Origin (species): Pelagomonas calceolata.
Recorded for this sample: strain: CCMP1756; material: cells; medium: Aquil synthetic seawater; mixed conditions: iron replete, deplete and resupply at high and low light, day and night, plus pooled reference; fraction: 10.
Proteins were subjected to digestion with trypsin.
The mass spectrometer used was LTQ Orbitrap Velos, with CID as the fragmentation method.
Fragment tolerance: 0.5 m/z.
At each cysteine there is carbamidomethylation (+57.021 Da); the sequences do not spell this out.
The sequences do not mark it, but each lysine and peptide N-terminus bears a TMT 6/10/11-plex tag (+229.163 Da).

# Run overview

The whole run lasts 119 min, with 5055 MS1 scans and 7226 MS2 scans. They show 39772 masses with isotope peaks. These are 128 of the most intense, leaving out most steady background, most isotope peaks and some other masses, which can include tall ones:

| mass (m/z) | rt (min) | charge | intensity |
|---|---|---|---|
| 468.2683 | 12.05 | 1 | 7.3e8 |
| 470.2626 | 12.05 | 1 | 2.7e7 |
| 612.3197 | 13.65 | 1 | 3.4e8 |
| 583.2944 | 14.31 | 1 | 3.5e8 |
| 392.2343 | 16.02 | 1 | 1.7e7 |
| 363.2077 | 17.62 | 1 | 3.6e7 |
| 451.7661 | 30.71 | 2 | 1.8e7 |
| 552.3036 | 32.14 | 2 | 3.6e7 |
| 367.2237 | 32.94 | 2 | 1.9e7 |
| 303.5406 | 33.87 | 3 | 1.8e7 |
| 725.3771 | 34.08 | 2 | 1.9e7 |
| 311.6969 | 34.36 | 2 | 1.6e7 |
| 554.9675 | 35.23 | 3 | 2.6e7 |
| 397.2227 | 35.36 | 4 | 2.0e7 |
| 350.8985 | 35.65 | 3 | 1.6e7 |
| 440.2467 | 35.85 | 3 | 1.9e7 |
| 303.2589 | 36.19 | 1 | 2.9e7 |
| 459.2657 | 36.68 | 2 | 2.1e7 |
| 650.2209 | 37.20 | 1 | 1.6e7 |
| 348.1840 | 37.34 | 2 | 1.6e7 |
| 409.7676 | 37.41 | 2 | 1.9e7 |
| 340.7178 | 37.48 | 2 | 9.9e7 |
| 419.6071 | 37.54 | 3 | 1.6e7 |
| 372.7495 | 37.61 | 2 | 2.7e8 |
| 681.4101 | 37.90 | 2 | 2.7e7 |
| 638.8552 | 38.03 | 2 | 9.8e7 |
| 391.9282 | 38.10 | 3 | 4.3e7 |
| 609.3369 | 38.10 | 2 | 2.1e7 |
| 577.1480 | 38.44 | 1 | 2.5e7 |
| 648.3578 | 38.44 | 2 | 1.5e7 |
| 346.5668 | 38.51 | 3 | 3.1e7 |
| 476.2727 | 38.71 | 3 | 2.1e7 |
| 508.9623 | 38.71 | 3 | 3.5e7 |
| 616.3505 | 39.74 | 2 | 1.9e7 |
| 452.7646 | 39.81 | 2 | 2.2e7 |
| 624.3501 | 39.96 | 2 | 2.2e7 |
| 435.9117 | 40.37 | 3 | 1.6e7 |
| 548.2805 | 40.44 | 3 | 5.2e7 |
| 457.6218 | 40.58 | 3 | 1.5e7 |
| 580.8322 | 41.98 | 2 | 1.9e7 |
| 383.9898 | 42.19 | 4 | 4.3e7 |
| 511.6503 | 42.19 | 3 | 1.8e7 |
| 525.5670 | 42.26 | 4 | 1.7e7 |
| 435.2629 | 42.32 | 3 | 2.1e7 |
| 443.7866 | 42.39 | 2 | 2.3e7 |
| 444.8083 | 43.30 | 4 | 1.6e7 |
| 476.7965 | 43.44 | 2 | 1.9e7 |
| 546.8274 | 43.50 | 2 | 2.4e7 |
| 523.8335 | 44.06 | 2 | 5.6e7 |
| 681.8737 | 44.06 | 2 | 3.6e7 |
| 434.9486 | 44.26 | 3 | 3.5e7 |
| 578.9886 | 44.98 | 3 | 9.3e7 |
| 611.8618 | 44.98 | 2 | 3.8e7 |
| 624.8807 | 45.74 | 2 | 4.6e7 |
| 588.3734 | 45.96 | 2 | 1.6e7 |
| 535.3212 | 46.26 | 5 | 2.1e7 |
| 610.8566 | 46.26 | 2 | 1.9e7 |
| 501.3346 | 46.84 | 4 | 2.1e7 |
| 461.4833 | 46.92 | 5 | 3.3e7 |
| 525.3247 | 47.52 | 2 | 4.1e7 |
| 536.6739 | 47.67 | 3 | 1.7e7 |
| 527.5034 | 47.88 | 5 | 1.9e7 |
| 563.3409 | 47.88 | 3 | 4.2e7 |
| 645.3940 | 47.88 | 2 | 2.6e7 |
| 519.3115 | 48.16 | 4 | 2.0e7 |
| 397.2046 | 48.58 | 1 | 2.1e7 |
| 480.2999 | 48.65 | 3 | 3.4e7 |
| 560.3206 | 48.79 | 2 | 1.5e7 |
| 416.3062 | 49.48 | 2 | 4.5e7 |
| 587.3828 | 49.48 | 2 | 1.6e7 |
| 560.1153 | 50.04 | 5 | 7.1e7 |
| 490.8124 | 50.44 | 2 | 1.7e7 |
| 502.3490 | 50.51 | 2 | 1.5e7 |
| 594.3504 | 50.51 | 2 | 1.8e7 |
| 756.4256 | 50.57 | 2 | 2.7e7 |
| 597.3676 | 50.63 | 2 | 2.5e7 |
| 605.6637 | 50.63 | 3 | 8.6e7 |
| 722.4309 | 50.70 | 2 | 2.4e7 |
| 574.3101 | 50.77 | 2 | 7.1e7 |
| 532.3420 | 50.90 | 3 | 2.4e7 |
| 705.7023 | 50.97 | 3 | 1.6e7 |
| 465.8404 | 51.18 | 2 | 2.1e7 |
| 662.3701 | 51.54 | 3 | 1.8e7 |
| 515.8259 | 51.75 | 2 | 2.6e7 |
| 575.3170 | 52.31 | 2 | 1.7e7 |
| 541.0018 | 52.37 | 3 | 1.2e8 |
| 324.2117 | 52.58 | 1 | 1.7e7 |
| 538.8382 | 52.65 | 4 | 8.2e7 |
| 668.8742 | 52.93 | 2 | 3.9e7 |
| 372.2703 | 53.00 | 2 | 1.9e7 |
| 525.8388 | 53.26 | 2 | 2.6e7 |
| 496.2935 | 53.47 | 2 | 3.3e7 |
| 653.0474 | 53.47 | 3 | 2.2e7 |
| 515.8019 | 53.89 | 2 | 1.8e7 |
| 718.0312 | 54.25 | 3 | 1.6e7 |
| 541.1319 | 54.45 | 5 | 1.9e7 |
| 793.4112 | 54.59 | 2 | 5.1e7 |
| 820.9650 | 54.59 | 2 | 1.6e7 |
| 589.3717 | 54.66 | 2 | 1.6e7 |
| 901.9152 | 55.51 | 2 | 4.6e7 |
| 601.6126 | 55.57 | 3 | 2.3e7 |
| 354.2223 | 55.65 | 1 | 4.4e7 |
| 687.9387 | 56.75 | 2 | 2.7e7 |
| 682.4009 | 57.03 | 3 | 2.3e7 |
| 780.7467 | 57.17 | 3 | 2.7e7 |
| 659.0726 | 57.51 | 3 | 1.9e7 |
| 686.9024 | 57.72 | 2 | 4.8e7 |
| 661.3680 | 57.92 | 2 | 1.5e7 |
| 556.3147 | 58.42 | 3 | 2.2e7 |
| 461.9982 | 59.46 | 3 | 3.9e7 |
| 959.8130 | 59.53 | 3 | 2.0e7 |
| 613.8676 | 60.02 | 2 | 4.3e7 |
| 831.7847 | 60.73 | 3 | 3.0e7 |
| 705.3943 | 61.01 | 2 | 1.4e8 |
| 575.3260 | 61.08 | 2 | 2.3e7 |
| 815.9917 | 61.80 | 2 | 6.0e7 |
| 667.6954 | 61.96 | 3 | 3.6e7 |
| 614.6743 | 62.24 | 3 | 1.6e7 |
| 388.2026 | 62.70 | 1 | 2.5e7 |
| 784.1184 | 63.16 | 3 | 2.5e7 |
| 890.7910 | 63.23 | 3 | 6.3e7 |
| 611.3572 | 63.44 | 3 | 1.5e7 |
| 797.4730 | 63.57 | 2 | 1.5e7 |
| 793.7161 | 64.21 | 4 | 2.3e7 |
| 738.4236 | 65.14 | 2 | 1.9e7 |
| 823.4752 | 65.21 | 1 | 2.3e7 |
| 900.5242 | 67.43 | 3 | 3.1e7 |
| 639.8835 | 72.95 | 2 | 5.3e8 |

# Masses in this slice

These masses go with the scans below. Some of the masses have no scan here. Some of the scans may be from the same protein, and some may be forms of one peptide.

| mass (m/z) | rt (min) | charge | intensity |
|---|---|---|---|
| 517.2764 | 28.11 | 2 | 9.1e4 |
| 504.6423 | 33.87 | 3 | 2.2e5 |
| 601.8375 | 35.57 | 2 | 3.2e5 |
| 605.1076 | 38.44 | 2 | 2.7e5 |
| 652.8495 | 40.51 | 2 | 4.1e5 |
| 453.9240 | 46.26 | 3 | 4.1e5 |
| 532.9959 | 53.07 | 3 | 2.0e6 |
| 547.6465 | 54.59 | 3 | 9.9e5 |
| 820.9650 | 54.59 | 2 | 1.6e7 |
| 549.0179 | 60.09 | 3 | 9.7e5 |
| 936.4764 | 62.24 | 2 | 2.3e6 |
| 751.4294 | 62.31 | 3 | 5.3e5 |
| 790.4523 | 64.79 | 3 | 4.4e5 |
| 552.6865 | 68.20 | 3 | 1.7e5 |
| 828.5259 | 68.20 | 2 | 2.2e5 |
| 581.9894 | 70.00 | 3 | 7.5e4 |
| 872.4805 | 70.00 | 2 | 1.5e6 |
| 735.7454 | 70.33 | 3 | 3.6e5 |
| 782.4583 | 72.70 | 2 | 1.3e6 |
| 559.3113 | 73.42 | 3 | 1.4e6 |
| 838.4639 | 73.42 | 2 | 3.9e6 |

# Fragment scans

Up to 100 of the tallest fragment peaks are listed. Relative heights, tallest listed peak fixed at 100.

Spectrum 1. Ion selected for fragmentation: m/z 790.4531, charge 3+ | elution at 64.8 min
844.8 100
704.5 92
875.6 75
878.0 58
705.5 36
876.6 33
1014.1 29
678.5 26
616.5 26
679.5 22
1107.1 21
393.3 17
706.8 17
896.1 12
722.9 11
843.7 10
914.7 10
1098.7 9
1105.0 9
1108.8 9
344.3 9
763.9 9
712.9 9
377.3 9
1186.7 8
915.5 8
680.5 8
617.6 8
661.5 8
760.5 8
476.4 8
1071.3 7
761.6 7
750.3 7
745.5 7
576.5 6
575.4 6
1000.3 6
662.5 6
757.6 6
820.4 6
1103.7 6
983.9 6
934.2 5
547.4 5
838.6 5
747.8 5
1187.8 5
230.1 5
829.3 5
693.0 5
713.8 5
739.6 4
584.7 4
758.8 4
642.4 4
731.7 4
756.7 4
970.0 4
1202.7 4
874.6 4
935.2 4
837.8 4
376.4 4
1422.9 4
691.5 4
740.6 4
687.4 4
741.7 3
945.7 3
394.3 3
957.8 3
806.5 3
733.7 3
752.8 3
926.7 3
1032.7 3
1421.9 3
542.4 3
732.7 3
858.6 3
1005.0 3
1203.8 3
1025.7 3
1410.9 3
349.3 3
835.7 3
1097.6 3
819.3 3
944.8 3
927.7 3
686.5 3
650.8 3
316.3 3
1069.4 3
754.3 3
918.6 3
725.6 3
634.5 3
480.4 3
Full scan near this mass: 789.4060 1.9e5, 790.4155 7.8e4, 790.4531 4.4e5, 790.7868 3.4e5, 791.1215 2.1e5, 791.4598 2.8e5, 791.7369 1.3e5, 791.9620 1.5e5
Rank 1: NPTPASEKEILDLVTQR
Confidence: medium
Also possible: none
Peak assignments: 344.3: b1, 542.4: b3, 616.5: y5, 617.6: y5 13C, 706.8: b9 2+, 722.9: y10 2+, 763.9: b10 2+, 844.8: y7, 878.0: b12 2+, 914.7: y14 2+, 926.7: b7, 934.2: b13 2+, 957.8: y8

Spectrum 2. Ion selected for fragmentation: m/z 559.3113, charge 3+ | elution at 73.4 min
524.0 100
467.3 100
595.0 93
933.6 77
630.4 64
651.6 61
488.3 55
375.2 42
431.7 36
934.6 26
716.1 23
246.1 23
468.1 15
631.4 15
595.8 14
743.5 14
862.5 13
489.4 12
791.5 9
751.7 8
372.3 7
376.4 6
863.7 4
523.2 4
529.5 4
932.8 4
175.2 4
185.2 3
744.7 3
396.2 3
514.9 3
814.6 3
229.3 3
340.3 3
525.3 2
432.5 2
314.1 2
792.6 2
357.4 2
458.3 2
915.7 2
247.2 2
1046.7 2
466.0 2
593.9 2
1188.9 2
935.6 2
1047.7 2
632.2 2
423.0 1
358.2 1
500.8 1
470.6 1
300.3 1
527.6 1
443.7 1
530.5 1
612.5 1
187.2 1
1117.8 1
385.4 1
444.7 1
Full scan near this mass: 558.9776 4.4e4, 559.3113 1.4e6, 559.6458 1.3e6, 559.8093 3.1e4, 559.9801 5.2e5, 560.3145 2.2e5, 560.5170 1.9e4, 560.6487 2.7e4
Rank 1: IGEFDAALAALEAR
Confidence: high
Also possible: none
Peak assignments: 175.2: y1, 229.3: y2-NH3, 246.1: y2, 375.2: y3, 376.4: y3 13C, 458.3: b7-H2O 2+, 467.3: b7 2+, 488.3: y4, 489.4: y4 13C, 514.9: b8-H2O 2+, 524.0: b8 2+, 529.5: b3, 530.5: b3 13C, 595.0: b10 2+, 630.4: y6, 631.4: y6 13C, 651.6: b11 2+, 716.1: b12 2+, 743.5: y7, 744.7: y7 13C, 751.7: b13 2+, 791.5: b5, 792.6: b5 13C, 814.6: y8, 862.5: b6, 933.6: b7, 934.6: b7 13C, 1046.7: b8, 1047.7: b8 13C

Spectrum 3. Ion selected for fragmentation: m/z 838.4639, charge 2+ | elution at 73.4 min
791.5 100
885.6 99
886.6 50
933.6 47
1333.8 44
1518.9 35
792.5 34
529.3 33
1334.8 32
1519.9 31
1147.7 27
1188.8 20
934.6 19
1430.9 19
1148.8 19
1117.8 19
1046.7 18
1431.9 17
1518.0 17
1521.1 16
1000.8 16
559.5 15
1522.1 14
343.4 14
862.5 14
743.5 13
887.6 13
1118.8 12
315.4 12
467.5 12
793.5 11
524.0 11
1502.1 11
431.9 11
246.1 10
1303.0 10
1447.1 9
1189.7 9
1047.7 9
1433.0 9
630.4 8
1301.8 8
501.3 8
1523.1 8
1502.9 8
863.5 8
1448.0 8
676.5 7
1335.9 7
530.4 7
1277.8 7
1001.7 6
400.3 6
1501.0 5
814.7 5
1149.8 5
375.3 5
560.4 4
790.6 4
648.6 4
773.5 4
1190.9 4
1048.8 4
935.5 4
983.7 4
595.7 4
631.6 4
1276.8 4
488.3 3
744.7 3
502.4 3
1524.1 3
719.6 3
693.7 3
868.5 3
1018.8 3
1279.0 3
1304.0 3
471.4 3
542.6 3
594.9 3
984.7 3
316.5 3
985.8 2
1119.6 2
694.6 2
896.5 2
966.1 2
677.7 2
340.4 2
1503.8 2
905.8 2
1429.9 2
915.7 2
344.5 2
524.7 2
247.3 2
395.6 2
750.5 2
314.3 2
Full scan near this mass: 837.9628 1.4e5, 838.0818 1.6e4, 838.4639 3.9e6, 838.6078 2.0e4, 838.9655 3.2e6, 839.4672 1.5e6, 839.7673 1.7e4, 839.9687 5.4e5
The same neutral mass as scan 2, at another charge and at about the same time. Recurring here: that scan's b7, b8, y2, y3, y4, y6, y7 and y8.
Rank 1: IGEFDAALAALEAR
Confidence: high
Also possible: none
Peak assignments: 246.1: y2, 315.4: a1, 343.4: b1, 375.3: y3, 400.3: b2, 471.4: y4-NH3, 488.3: y4, 501.3: a3, 529.3: b3, 530.4: b3 13C, 559.5: y5, 560.4: y5 13C, 630.4: y6, 631.6: y6 13C, 676.5: b4, 677.7: b4 13C, 743.5: y7, 744.7: y7 13C, 773.5: b5-H2O, 791.5: b5, 792.5: b5 13C, 814.7: y8, 862.5: b6, 863.5: b6 13C, 868.5: y9-NH3, 885.6: y9, 886.6: y9 13C, 915.7: b7-H2O, 933.6: b7, 934.6: b7 13C, 983.7: y10-NH3, 984.7: y10-NH3 13C, 1000.8: y10, 1001.7: y10 13C, 1046.7: b8, 1047.7: b8 13C, 1117.8: b9, 1118.8: b9 13C, 1147.7: y11, 1148.8: y11 13C, 1188.8: b10, 1189.7: b10 13C, 1276.8: y12, 1301.8: b11, 1333.8: y13, 1334.8: y13 13C, 1430.9: b12, 1431.9: b12 13C, 1502.1: b13, 1502.9: b13 13C

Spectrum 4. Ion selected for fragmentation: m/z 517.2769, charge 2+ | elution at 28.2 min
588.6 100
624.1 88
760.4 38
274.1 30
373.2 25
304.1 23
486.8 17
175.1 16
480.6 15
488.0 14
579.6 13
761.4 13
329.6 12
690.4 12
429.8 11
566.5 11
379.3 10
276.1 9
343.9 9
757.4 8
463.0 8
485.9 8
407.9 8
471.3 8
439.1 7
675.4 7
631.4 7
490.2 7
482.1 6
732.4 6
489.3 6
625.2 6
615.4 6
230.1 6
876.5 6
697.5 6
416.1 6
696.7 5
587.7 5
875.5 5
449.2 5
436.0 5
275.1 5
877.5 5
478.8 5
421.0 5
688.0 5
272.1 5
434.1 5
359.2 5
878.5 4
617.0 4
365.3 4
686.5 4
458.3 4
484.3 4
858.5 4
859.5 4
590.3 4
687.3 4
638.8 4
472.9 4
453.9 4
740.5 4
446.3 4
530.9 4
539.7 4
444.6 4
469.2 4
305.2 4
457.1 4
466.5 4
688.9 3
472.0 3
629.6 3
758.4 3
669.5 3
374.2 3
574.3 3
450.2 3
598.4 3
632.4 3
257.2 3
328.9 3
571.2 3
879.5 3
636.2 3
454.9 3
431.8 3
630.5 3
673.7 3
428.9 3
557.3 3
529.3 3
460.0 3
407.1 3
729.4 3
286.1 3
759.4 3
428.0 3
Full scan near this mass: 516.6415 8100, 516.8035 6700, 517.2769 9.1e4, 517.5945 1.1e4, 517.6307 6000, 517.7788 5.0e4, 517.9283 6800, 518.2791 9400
Rank 1: ESAGGEVR
Confidence: low
Also possible: none
Peak assignments: 175.1: y1, 274.1: y2, 359.2: b1, 446.3: b2, 574.3: b4, 588.6: y6, 631.4: b5, 632.4: b5 13C, 675.4: y7, 760.4: b6, 761.4: b6 13C

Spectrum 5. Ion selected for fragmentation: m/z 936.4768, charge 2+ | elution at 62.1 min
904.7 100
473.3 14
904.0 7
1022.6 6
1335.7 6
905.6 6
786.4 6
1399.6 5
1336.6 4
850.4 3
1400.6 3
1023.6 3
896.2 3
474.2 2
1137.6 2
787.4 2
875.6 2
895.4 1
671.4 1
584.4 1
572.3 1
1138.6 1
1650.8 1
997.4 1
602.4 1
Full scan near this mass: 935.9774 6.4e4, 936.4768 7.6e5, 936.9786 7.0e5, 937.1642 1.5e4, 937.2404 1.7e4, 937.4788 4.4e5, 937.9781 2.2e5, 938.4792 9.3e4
Rank 1: M(+15.99)QMVDFCLEPK
Confidence: low
Also possible: MQM(+15.99)VDFCLEPK (very low)
Peak assignments under the best match: 473.3: y2, 474.2: y2 13C, 584.4: y3-H2O, 602.4: y3, 850.4: b5, 997.4: b6, 1022.6: y6, 1023.6: y6 13C, 1137.6: y7, 1138.6: y7 13C, 1399.6: b9, 1400.6: b9 13C

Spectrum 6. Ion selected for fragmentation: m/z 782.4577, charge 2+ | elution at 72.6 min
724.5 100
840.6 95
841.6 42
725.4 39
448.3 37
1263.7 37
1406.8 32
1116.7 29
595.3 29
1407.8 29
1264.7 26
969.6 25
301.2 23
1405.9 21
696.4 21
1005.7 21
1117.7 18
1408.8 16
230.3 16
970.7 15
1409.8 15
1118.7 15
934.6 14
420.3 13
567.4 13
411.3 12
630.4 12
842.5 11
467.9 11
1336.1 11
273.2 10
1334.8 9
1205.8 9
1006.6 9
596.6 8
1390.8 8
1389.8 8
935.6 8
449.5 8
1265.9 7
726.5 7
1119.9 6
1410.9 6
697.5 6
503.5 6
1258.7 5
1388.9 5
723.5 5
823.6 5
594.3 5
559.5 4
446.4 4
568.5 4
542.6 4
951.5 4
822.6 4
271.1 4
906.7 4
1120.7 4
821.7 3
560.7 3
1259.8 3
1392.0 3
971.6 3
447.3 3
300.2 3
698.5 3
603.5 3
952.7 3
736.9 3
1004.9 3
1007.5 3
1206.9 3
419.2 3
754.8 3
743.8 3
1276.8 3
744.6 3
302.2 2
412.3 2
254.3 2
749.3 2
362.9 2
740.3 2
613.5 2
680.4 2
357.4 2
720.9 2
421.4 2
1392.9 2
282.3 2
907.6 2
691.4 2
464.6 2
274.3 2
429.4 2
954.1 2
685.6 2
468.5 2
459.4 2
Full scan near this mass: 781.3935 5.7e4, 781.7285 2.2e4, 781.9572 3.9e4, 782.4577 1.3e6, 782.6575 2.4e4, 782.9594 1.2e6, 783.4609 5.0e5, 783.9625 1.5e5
Rank 1: AFFEPLALSAIR
Confidence: high
Also possible: none
Peak assignments: 271.1: y2-NH3, 273.2: a1, 301.2: b1, 420.3: a2, 446.4: y4, 448.3: b2, 449.5: b2 13C, 559.5: y5, 567.4: a3, 595.3: b3, 630.4: y6, 696.4: a4, 724.5: b4, 725.4: b4 13C, 822.6: y8-H2O, 823.6: y8-NH3, 840.6: y8, 841.6: y8 13C, 934.6: b6, 935.6: b6 13C, 951.5: y9-H2O, 952.7: y9-H2O 13C, 969.6: y9, 970.7: y9 13C, 1005.7: b7, 1006.6: b7 13C, 1116.7: y10, 1117.7: y10 13C, 1118.7: b8, 1119.9: b8 13C, 1205.8: b9, 1206.9: b9 13C, 1258.7: b10-H2O, 1259.8: b10-H2O 13C, 1263.7: y11, 1264.7: y11 13C, 1276.8: b10, 1389.8: b11, 1390.8: b11 13C

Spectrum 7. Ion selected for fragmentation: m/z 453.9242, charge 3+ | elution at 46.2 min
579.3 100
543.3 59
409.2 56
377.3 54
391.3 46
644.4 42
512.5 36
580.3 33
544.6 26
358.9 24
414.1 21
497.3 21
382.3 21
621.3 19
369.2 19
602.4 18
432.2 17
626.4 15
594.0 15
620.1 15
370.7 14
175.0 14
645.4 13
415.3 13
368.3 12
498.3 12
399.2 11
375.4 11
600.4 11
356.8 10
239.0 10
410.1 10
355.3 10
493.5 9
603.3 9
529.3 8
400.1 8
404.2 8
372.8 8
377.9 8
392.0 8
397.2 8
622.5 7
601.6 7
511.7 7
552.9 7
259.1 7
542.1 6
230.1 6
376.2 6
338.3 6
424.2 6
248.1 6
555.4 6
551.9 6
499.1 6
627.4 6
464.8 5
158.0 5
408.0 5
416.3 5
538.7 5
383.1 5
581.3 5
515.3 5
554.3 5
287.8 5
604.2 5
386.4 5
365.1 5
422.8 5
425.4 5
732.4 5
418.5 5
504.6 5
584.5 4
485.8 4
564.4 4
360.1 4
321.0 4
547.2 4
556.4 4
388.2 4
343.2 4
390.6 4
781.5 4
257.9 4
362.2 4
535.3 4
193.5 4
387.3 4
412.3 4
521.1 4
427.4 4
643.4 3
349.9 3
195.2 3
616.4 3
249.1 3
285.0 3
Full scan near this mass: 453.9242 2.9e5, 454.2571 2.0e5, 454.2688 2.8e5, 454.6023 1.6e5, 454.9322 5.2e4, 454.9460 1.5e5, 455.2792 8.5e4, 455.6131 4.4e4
Rank 1: LAETHFGVTR
Confidence: high
Also possible: none
Peak assignments: 175.0: y1, 343.2: b1, 358.9: y6 2+, 382.3: b5-H2O 2+, 391.3: b5 2+, 409.2: y7 2+, 432.2: y4, 493.5: b7 2+, 515.3: a3, 543.3: b3, 579.3: y5, 580.3: y5 13C, 626.4: b4-H2O, 627.4: b4-H2O 13C, 644.4: b4, 645.4: b4 13C, 781.5: b5

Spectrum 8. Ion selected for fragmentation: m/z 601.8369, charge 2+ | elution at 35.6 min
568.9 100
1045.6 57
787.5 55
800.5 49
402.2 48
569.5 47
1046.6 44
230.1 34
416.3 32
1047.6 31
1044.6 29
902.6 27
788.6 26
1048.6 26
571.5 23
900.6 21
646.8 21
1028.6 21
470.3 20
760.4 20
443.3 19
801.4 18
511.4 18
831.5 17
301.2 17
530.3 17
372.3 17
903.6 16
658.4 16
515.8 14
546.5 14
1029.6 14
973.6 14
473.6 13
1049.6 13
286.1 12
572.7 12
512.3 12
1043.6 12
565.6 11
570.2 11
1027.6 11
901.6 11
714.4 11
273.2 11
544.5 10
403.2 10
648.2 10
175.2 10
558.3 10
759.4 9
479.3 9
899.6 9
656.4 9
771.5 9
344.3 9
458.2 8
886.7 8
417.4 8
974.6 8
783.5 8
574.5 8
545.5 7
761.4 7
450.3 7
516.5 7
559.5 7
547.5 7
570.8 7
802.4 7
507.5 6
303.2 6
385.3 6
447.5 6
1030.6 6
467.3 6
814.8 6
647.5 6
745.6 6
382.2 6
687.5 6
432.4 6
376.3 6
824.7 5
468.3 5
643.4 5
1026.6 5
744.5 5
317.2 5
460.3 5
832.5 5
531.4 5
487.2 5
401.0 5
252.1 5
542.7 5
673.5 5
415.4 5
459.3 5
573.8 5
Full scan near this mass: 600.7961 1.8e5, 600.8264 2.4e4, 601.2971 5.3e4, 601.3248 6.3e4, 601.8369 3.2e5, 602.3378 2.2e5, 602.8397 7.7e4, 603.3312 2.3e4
Rank 1: AAASQELQR
Confidence: high
Also possible: none
Peak assignments: 175.2: y1, 273.2: a1, 301.2: b1, 303.2: y2, 344.3: a2, 372.3: b2, 415.4: a3, 416.3: y3, 417.4: y3 13C, 443.3: b3, 530.3: b4, 531.4: b4 13C, 656.4: y5-NH3, 658.4: b5, 673.5: y5, 759.4: a6, 760.4: y6, 761.4: y6 13C, 787.5: b6, 788.6: b6 13C, 831.5: y7, 832.5: y7 13C, 900.6: b7, 901.6: b7 13C, 902.6: y8, 903.6: y8 13C, 1028.6: b8, 1029.6: b8 13C

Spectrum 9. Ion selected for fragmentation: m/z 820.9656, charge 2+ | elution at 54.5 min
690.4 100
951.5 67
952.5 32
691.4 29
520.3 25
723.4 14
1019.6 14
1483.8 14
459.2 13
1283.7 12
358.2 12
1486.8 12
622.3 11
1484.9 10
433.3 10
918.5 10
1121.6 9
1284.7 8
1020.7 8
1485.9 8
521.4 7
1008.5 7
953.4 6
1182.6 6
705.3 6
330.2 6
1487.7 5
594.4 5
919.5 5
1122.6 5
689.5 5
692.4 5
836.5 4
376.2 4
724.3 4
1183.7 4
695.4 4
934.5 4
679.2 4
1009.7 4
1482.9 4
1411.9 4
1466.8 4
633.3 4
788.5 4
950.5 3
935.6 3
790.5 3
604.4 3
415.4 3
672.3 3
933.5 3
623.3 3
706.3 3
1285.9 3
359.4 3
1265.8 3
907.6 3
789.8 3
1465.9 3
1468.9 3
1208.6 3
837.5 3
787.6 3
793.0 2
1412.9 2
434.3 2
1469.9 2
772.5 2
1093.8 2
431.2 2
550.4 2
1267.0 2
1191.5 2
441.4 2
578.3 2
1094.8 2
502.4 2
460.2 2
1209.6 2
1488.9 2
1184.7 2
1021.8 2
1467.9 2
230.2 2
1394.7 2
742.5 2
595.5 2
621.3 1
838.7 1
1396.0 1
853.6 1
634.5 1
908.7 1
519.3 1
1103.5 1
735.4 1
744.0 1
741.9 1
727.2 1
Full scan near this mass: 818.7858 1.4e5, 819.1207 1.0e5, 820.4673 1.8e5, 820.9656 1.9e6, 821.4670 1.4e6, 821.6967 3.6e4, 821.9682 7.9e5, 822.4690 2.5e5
Rank 1: QTYTLDGISGK
Confidence: high
Also possible: none
Peak assignments: 330.2: a1, 358.2: b1, 359.4: b1 13C, 376.2: y1, 431.2: a2, 433.3: y2, 434.3: y2 13C, 459.2: b2, 460.2: b2 13C, 520.3: y3, 521.4: y3 13C, 594.4: a3, 604.4: b3-H2O, 622.3: b3, 623.3: b3 13C, 672.3: y5-H2O, 690.4: y5, 691.4: y5 13C, 695.4: a4, 705.3: b4-H2O, 723.4: b4, 724.3: b4 13C, 788.5: y6-NH3, 836.5: b5, 837.5: b5 13C, 918.5: y7, 919.5: y7 13C, 933.5: b6-H2O, 934.5: b6-NH3, 951.5: b6, 952.5: b6 13C, 1008.5: b7, 1009.7: b7 13C, 1019.6: y8, 1020.7: y8 13C, 1121.6: b8, 1122.6: b8 13C, 1182.6: y9, 1183.7: y9 13C, 1208.6: b9, 1209.6: b9 13C, 1283.7: y10, 1284.7: y10 13C

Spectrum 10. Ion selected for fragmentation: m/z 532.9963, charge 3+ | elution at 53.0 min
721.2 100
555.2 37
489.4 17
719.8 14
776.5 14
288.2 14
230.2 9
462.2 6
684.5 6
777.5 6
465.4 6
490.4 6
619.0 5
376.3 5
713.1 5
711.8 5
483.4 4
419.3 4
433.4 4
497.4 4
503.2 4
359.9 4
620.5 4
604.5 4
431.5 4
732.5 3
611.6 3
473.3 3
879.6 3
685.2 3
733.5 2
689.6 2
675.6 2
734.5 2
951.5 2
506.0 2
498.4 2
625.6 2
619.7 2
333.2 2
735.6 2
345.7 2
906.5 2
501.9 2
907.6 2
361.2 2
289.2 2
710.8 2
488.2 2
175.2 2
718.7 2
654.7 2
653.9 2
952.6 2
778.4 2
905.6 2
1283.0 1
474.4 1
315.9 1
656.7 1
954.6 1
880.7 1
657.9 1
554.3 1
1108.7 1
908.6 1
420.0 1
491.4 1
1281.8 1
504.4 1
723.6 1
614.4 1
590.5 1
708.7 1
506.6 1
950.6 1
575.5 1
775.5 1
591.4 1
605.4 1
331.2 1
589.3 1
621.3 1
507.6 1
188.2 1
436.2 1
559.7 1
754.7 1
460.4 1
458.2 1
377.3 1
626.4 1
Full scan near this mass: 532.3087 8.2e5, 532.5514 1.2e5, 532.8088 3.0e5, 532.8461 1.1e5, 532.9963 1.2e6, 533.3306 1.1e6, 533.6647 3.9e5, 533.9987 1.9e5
Rank 1: MKFGADLK
Confidence: high
Also possible: none
Peak assignments: 333.2: a1, 359.9: b2 2+, 376.3: y1, 377.3: y1 13C, 431.5: y6-H2O 2+, 433.4: b3 2+, 462.2: b4 2+, 489.4: y2, 490.4: y2 13C, 497.4: b5 2+, 555.2: b6 2+, 604.5: y3, 605.4: y3 13C, 611.6: b7 2+, 619.0: y7 2+, 675.6: y4, 732.5: y5, 879.6: y6, 880.7: y6 13C

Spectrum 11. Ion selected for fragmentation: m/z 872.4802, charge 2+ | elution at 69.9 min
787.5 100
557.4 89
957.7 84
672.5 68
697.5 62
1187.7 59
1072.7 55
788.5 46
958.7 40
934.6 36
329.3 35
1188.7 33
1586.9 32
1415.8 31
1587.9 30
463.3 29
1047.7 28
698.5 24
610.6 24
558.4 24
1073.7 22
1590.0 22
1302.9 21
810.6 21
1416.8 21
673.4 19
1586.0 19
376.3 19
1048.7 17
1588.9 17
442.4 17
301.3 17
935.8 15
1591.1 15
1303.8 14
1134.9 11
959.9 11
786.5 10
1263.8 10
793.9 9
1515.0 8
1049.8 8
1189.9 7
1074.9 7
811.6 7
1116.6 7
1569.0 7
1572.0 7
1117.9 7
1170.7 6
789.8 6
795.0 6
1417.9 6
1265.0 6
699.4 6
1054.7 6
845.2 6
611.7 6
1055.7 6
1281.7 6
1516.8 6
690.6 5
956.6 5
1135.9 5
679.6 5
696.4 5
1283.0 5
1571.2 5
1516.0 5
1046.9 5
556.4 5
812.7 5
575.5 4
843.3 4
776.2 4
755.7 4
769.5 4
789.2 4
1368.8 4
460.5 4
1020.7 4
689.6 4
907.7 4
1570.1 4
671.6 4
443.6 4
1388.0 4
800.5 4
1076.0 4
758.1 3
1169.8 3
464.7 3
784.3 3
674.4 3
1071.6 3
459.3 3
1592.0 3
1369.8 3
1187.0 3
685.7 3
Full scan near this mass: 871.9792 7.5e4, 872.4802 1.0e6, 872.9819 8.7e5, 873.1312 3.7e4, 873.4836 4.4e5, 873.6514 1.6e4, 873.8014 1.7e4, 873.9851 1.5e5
Rank 1: VLDDDFISFSK
Confidence: high
Also possible: none
Peak assignments: 301.3: a1, 329.3: b1, 376.3: y1, 442.4: b2, 443.6: b2 13C, 463.3: y2, 557.4: b3, 558.4: b3 13C, 610.6: y3, 611.7: y3 13C, 672.5: b4, 673.4: b4 13C, 697.5: y4, 698.5: y4 13C, 769.5: b5-H2O, 787.5: b5, 788.5: b5 13C, 810.6: y5, 811.6: y5 13C, 934.6: b6, 935.8: b6 13C, 957.7: y6, 958.7: y6 13C, 1047.7: b7, 1048.7: b7 13C, 1054.7: y7-H2O, 1072.7: y7, 1073.7: y7 13C, 1134.9: b8, 1135.9: b8 13C, 1170.7: y8-NH3, 1187.7: y8, 1188.7: y8 13C, 1263.8: b9-H2O, 1265.0: b9-H2O 13C, 1281.7: b9, 1302.9: y9, 1303.8: y9 13C, 1368.8: b10, 1369.8: b10 13C, 1415.8: y10, 1416.8: y10 13C

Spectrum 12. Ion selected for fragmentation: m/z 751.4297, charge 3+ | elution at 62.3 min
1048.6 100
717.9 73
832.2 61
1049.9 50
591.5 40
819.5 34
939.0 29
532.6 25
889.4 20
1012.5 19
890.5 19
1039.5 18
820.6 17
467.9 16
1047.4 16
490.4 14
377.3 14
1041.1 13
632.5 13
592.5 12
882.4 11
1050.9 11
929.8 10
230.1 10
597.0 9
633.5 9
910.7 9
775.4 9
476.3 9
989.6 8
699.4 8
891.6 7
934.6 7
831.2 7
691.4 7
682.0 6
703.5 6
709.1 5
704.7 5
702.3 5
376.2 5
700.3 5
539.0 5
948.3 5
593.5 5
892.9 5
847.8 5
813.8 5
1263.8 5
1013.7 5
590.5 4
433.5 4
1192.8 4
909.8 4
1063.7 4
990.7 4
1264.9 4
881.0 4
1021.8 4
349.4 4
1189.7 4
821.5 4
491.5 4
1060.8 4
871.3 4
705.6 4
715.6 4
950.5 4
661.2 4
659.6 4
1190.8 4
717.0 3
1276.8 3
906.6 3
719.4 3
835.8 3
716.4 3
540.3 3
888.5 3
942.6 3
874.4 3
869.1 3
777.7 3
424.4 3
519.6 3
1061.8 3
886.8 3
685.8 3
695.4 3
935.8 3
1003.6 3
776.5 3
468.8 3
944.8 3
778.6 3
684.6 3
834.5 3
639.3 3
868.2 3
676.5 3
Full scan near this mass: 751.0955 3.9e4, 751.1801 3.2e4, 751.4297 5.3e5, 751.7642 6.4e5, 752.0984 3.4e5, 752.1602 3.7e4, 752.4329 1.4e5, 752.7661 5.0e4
Rank 1: FVDLDAVAEESKGGK
Confidence: high
Also possible: none
Peak assignments: 349.4: a1, 377.3: b1, 433.5: y2, 467.9: y5 2+, 476.3: b2, 490.4: y3, 491.5: y3 13C, 532.6: y6 2+, 591.5: b3, 592.5: b3 13C, 597.0: y7 2+, 632.5: y8 2+, 682.0: y9 2+, 717.9: y10 2+, 775.4: y11 2+, 819.5: b5, 820.6: b5 13C, 847.8: y4, 882.4: b12 2+, 889.4: y13 2+, 910.7: b13 2+, 934.6: y5, 939.0: b14 2+ or y14 2+, 989.6: b7, 990.7: b7 13C, 1060.8: b8, 1061.8: b8 13C, 1063.7: y6, 1189.7: b9, 1190.8: b9 13C, 1192.8: y7, 1263.8: y8, 1264.9: y8 13C

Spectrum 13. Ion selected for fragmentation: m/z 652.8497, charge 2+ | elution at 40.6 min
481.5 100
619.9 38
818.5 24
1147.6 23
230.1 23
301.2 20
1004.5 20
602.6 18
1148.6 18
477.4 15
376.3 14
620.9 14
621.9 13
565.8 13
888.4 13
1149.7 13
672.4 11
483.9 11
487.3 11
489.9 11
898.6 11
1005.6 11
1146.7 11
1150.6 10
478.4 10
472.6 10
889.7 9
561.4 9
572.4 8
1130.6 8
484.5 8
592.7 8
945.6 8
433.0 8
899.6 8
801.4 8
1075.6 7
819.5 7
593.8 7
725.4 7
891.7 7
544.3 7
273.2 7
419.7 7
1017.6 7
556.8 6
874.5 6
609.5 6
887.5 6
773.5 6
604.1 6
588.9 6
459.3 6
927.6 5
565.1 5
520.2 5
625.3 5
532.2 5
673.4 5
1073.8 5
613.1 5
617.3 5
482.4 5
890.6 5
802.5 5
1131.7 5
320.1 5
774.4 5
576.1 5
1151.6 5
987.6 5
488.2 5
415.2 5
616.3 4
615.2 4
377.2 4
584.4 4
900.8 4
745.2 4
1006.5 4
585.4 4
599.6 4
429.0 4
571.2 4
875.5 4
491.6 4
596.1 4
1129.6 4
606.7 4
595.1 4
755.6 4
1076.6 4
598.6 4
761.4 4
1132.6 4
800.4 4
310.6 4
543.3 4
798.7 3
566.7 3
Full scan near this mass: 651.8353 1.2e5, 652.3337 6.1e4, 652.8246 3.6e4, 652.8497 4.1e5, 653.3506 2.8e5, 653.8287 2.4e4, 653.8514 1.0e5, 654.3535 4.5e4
Rank 1: AWGQTTAQGR
Confidence: high
Also possible: none
Peak assignments: 273.2: a1, 301.2: b1, 459.3: a2, 487.3: b2, 488.2: b2 13C, 532.2: y5, 544.3: b3, 672.4: b4, 673.4: b4 13C, 761.4: y7, 773.5: b5, 800.4: y8-H2O, 801.4: y8-NH3, 802.5: y8-NH3 13C, 818.5: y8, 819.5: y8 13C, 874.5: b6, 875.5: b6 13C, 927.6: b7-H2O, 945.6: b7, 1004.5: y9, 1005.6: y9 13C, 1130.6: b9, 1131.7: b9 13C

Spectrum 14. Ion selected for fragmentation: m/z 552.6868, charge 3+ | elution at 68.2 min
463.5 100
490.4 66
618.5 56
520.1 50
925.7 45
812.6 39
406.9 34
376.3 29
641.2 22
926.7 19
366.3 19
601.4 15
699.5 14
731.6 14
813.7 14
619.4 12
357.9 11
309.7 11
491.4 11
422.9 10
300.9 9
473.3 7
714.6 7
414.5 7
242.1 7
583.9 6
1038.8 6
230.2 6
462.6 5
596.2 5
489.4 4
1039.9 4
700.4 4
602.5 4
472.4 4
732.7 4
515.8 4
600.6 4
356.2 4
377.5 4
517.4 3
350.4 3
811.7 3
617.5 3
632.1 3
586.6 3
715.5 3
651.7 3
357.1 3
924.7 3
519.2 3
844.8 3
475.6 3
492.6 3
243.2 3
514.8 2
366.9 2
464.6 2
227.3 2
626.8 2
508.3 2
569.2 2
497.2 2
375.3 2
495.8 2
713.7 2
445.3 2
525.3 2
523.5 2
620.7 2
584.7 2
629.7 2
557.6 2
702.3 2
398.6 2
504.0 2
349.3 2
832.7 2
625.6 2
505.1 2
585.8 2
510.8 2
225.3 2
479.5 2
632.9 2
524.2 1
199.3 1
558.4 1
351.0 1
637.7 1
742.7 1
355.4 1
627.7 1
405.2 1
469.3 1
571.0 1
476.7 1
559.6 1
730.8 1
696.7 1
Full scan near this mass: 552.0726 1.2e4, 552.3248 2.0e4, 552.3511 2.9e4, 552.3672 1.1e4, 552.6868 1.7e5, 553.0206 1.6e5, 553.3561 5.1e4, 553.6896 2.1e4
Rank 1: LENILILQNK
Confidence: high
Also possible: none
Peak assignments: 309.7: y3 2+, 366.3: y4 2+, 376.3: y1, 377.5: y1 13C, 406.9: b5 2+, 422.9: y5 2+, 463.5: b6 2+, 473.3: y2-NH3, 490.4: y2, 491.4: y2 13C, 520.1: b7 2+, 601.4: y3-NH3, 602.5: y3-NH3 13C, 618.5: y3, 619.4: y3 13C, 641.2: b9 2+, 699.5: b4, 700.4: b4 13C, 714.6: y4-NH3, 715.5: y4-NH3 13C, 731.6: y4, 732.7: y4 13C, 812.6: b5, 813.7: b5 13C, 925.7: b6, 926.7: b6 13C, 1038.8: b7, 1039.9: b7 13C

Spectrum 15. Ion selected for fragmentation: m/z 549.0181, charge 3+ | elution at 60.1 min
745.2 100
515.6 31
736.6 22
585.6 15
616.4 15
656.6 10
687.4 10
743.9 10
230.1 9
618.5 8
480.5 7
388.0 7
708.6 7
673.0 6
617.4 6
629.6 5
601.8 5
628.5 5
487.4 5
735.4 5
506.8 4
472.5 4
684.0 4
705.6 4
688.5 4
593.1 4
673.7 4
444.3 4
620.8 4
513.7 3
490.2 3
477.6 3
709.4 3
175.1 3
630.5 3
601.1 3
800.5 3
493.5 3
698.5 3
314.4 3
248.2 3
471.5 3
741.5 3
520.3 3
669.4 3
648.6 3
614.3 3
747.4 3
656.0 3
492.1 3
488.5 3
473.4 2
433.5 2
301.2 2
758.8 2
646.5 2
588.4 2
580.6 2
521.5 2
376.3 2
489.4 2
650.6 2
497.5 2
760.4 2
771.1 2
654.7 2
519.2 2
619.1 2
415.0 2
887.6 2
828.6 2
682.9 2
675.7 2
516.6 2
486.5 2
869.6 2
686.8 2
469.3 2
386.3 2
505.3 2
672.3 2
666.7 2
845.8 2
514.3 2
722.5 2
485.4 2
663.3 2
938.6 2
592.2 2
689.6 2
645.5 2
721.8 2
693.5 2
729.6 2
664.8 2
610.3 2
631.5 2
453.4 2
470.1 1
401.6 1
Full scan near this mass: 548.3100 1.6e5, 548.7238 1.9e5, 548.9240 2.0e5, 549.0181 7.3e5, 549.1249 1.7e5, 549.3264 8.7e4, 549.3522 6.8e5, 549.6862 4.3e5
Rank 1: ASVEALSLLKR
Confidence: high
Also possible: none
Peak assignments: 175.1: y1, 301.2: b1, 487.4: b3, 515.6: y7 2+, 616.4: b4, 617.4: b4 13C, 687.4: b5, 688.5: b5 13C, 800.5: b6, 887.6: b7

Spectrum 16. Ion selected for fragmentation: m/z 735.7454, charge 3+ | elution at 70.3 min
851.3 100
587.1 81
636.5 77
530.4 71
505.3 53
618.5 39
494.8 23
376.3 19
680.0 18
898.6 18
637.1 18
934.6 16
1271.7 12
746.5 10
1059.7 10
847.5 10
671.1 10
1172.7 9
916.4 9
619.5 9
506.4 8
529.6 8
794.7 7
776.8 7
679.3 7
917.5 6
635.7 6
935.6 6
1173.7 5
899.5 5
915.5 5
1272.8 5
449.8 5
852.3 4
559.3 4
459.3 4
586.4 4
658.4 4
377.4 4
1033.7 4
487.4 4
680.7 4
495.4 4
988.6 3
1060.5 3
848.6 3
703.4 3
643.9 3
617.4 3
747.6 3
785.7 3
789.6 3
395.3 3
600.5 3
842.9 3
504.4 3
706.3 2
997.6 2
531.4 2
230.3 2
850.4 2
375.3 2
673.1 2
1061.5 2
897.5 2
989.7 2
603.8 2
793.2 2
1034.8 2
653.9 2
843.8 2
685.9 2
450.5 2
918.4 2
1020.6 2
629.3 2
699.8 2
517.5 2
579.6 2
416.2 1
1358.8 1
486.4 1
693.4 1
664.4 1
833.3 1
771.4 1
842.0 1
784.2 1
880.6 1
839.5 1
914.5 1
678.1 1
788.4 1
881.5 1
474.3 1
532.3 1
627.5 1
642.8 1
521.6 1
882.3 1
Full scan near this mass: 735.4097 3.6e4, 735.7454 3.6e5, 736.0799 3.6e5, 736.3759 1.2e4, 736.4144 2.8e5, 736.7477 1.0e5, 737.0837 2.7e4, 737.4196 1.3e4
Rank 1: MLEDAQAALVSTQLEK
Confidence: high
Also possible: none
Peak assignments: 376.3: y1, 377.4: y1 13C, 487.4: y2-H2O, 494.8: b7 2+, 505.3: y2, 506.4: y2 13C, 530.4: b8 2+, 587.1: b9 2+, 618.5: y3, 619.5: y3 13C, 636.5: b10 2+, 671.1: b11-H2O 2+, 680.0: b11 2+, 746.5: y4, 747.6: y4 13C, 794.7: b13 2+, 847.5: y5, 848.6: y5 13C, 851.3: b14 2+, 915.5: b15 2+, 934.6: y6, 935.6: y6 13C, 988.6: b7, 989.7: b7 13C, 1033.7: y7, 1034.8: y7 13C, 1059.7: b8, 1060.5: b8 13C, 1172.7: b9, 1173.7: b9 13C, 1271.7: b10, 1272.8: b10 13C

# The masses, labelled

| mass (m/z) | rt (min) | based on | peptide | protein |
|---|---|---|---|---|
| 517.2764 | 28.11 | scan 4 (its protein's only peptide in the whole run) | ESAGGEVR (only a guess) | Uncharacterized protein (A0A8J2T212), if the peptide is right (rests on one peptide) |
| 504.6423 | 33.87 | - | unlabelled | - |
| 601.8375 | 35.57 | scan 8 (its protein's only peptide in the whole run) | AAASQELQR | C2CD3 N-terminal C2 domain-containing protein (A0A7S4A248) (rests on one peptide) |
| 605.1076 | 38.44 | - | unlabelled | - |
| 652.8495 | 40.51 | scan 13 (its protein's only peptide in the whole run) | AWGQTTAQGR | Uncharacterized protein (A0A8J2WXR5) (rests on one peptide) |
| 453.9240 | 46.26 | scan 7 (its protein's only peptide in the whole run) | LAETHFGVTR | PABS domain-containing protein (A0A8J2X1I6) (rests on one peptide) |
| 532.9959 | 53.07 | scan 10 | MKFGADLK | ribose-phosphate diphosphokinase (A0A7S4E8V7) |
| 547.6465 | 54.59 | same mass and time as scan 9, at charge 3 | QTYTLDGISGK | Oxygen-evolving enhancer protein (A0A7S3ZVY1) |
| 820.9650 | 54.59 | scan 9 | QTYTLDGISGK | Oxygen-evolving enhancer protein (A0A7S3ZVY1) |
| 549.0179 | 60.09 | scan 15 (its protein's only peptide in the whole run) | ASVEALSLLKR | glutaryl-CoA dehydrogenase (ETF) (A0A7S4EDV3) (rests on one peptide) |
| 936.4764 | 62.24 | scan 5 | M(+15.99)QMVDFCLEPK (site uncertain) | Oxygen-evolving enhancer protein (A0A7S3ZVY1) |
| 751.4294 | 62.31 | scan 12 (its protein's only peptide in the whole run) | FVDLDAVAEESKGGK | ABC transporter domain-containing protein (A0A7S3ZUJ4) (rests on one peptide) |
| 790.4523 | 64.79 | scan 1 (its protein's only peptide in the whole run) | NPTPASEKEILDLVTQR (uncertain) | PCI domain-containing protein (A0A8J2SGE1), if the peptide is right (rests on one peptide) |
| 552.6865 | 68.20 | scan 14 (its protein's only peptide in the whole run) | LENILILQNK | protein-synthesizing GTPase (A0A7S4A8Q2) (rests on one peptide) |
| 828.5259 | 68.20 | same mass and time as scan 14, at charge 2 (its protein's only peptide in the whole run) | LENILILQNK | protein-synthesizing GTPase (A0A7S4A8Q2) (rests on one peptide) |
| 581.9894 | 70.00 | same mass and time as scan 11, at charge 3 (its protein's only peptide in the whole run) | VLDDDFISFSK | glutamate--tRNA ligase (A0A8J2SSU1) (rests on one peptide) |
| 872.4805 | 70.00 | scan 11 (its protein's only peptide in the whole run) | VLDDDFISFSK | glutamate--tRNA ligase (A0A8J2SSU1) (rests on one peptide) |
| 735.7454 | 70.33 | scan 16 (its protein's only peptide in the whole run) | MLEDAQAALVSTQLEK | GB1/RHD3-type G domain-containing protein (A0A8J2SZ05) (rests on one peptide) |
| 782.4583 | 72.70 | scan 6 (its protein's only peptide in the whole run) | AFFEPLALSAIR | RRM domain-containing protein (A0A8J2SIE3) (rests on one peptide) |
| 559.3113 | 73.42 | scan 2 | IGEFDAALAALEAR | ribose-phosphate diphosphokinase (A0A7S4E8V7) |
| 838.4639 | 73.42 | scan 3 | IGEFDAALAALEAR | ribose-phosphate diphosphokinase (A0A7S4E8V7) |

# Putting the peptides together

- Scans 2, 3 and 10: 2 peptides of ribose-phosphate diphosphokinase (PCAL00307_LOCUS12903, A0A7S4E8V7). These scans cover residues 18-25 and 83-96 of its 527 residues.
- Scans 5 and 9: 2 peptides of Oxygen-evolving enhancer protein (PCAL00307_LOCUS11208, A0A7S3ZVY1). These scans cover residues 114-124 and 152-162 of its 325 residues.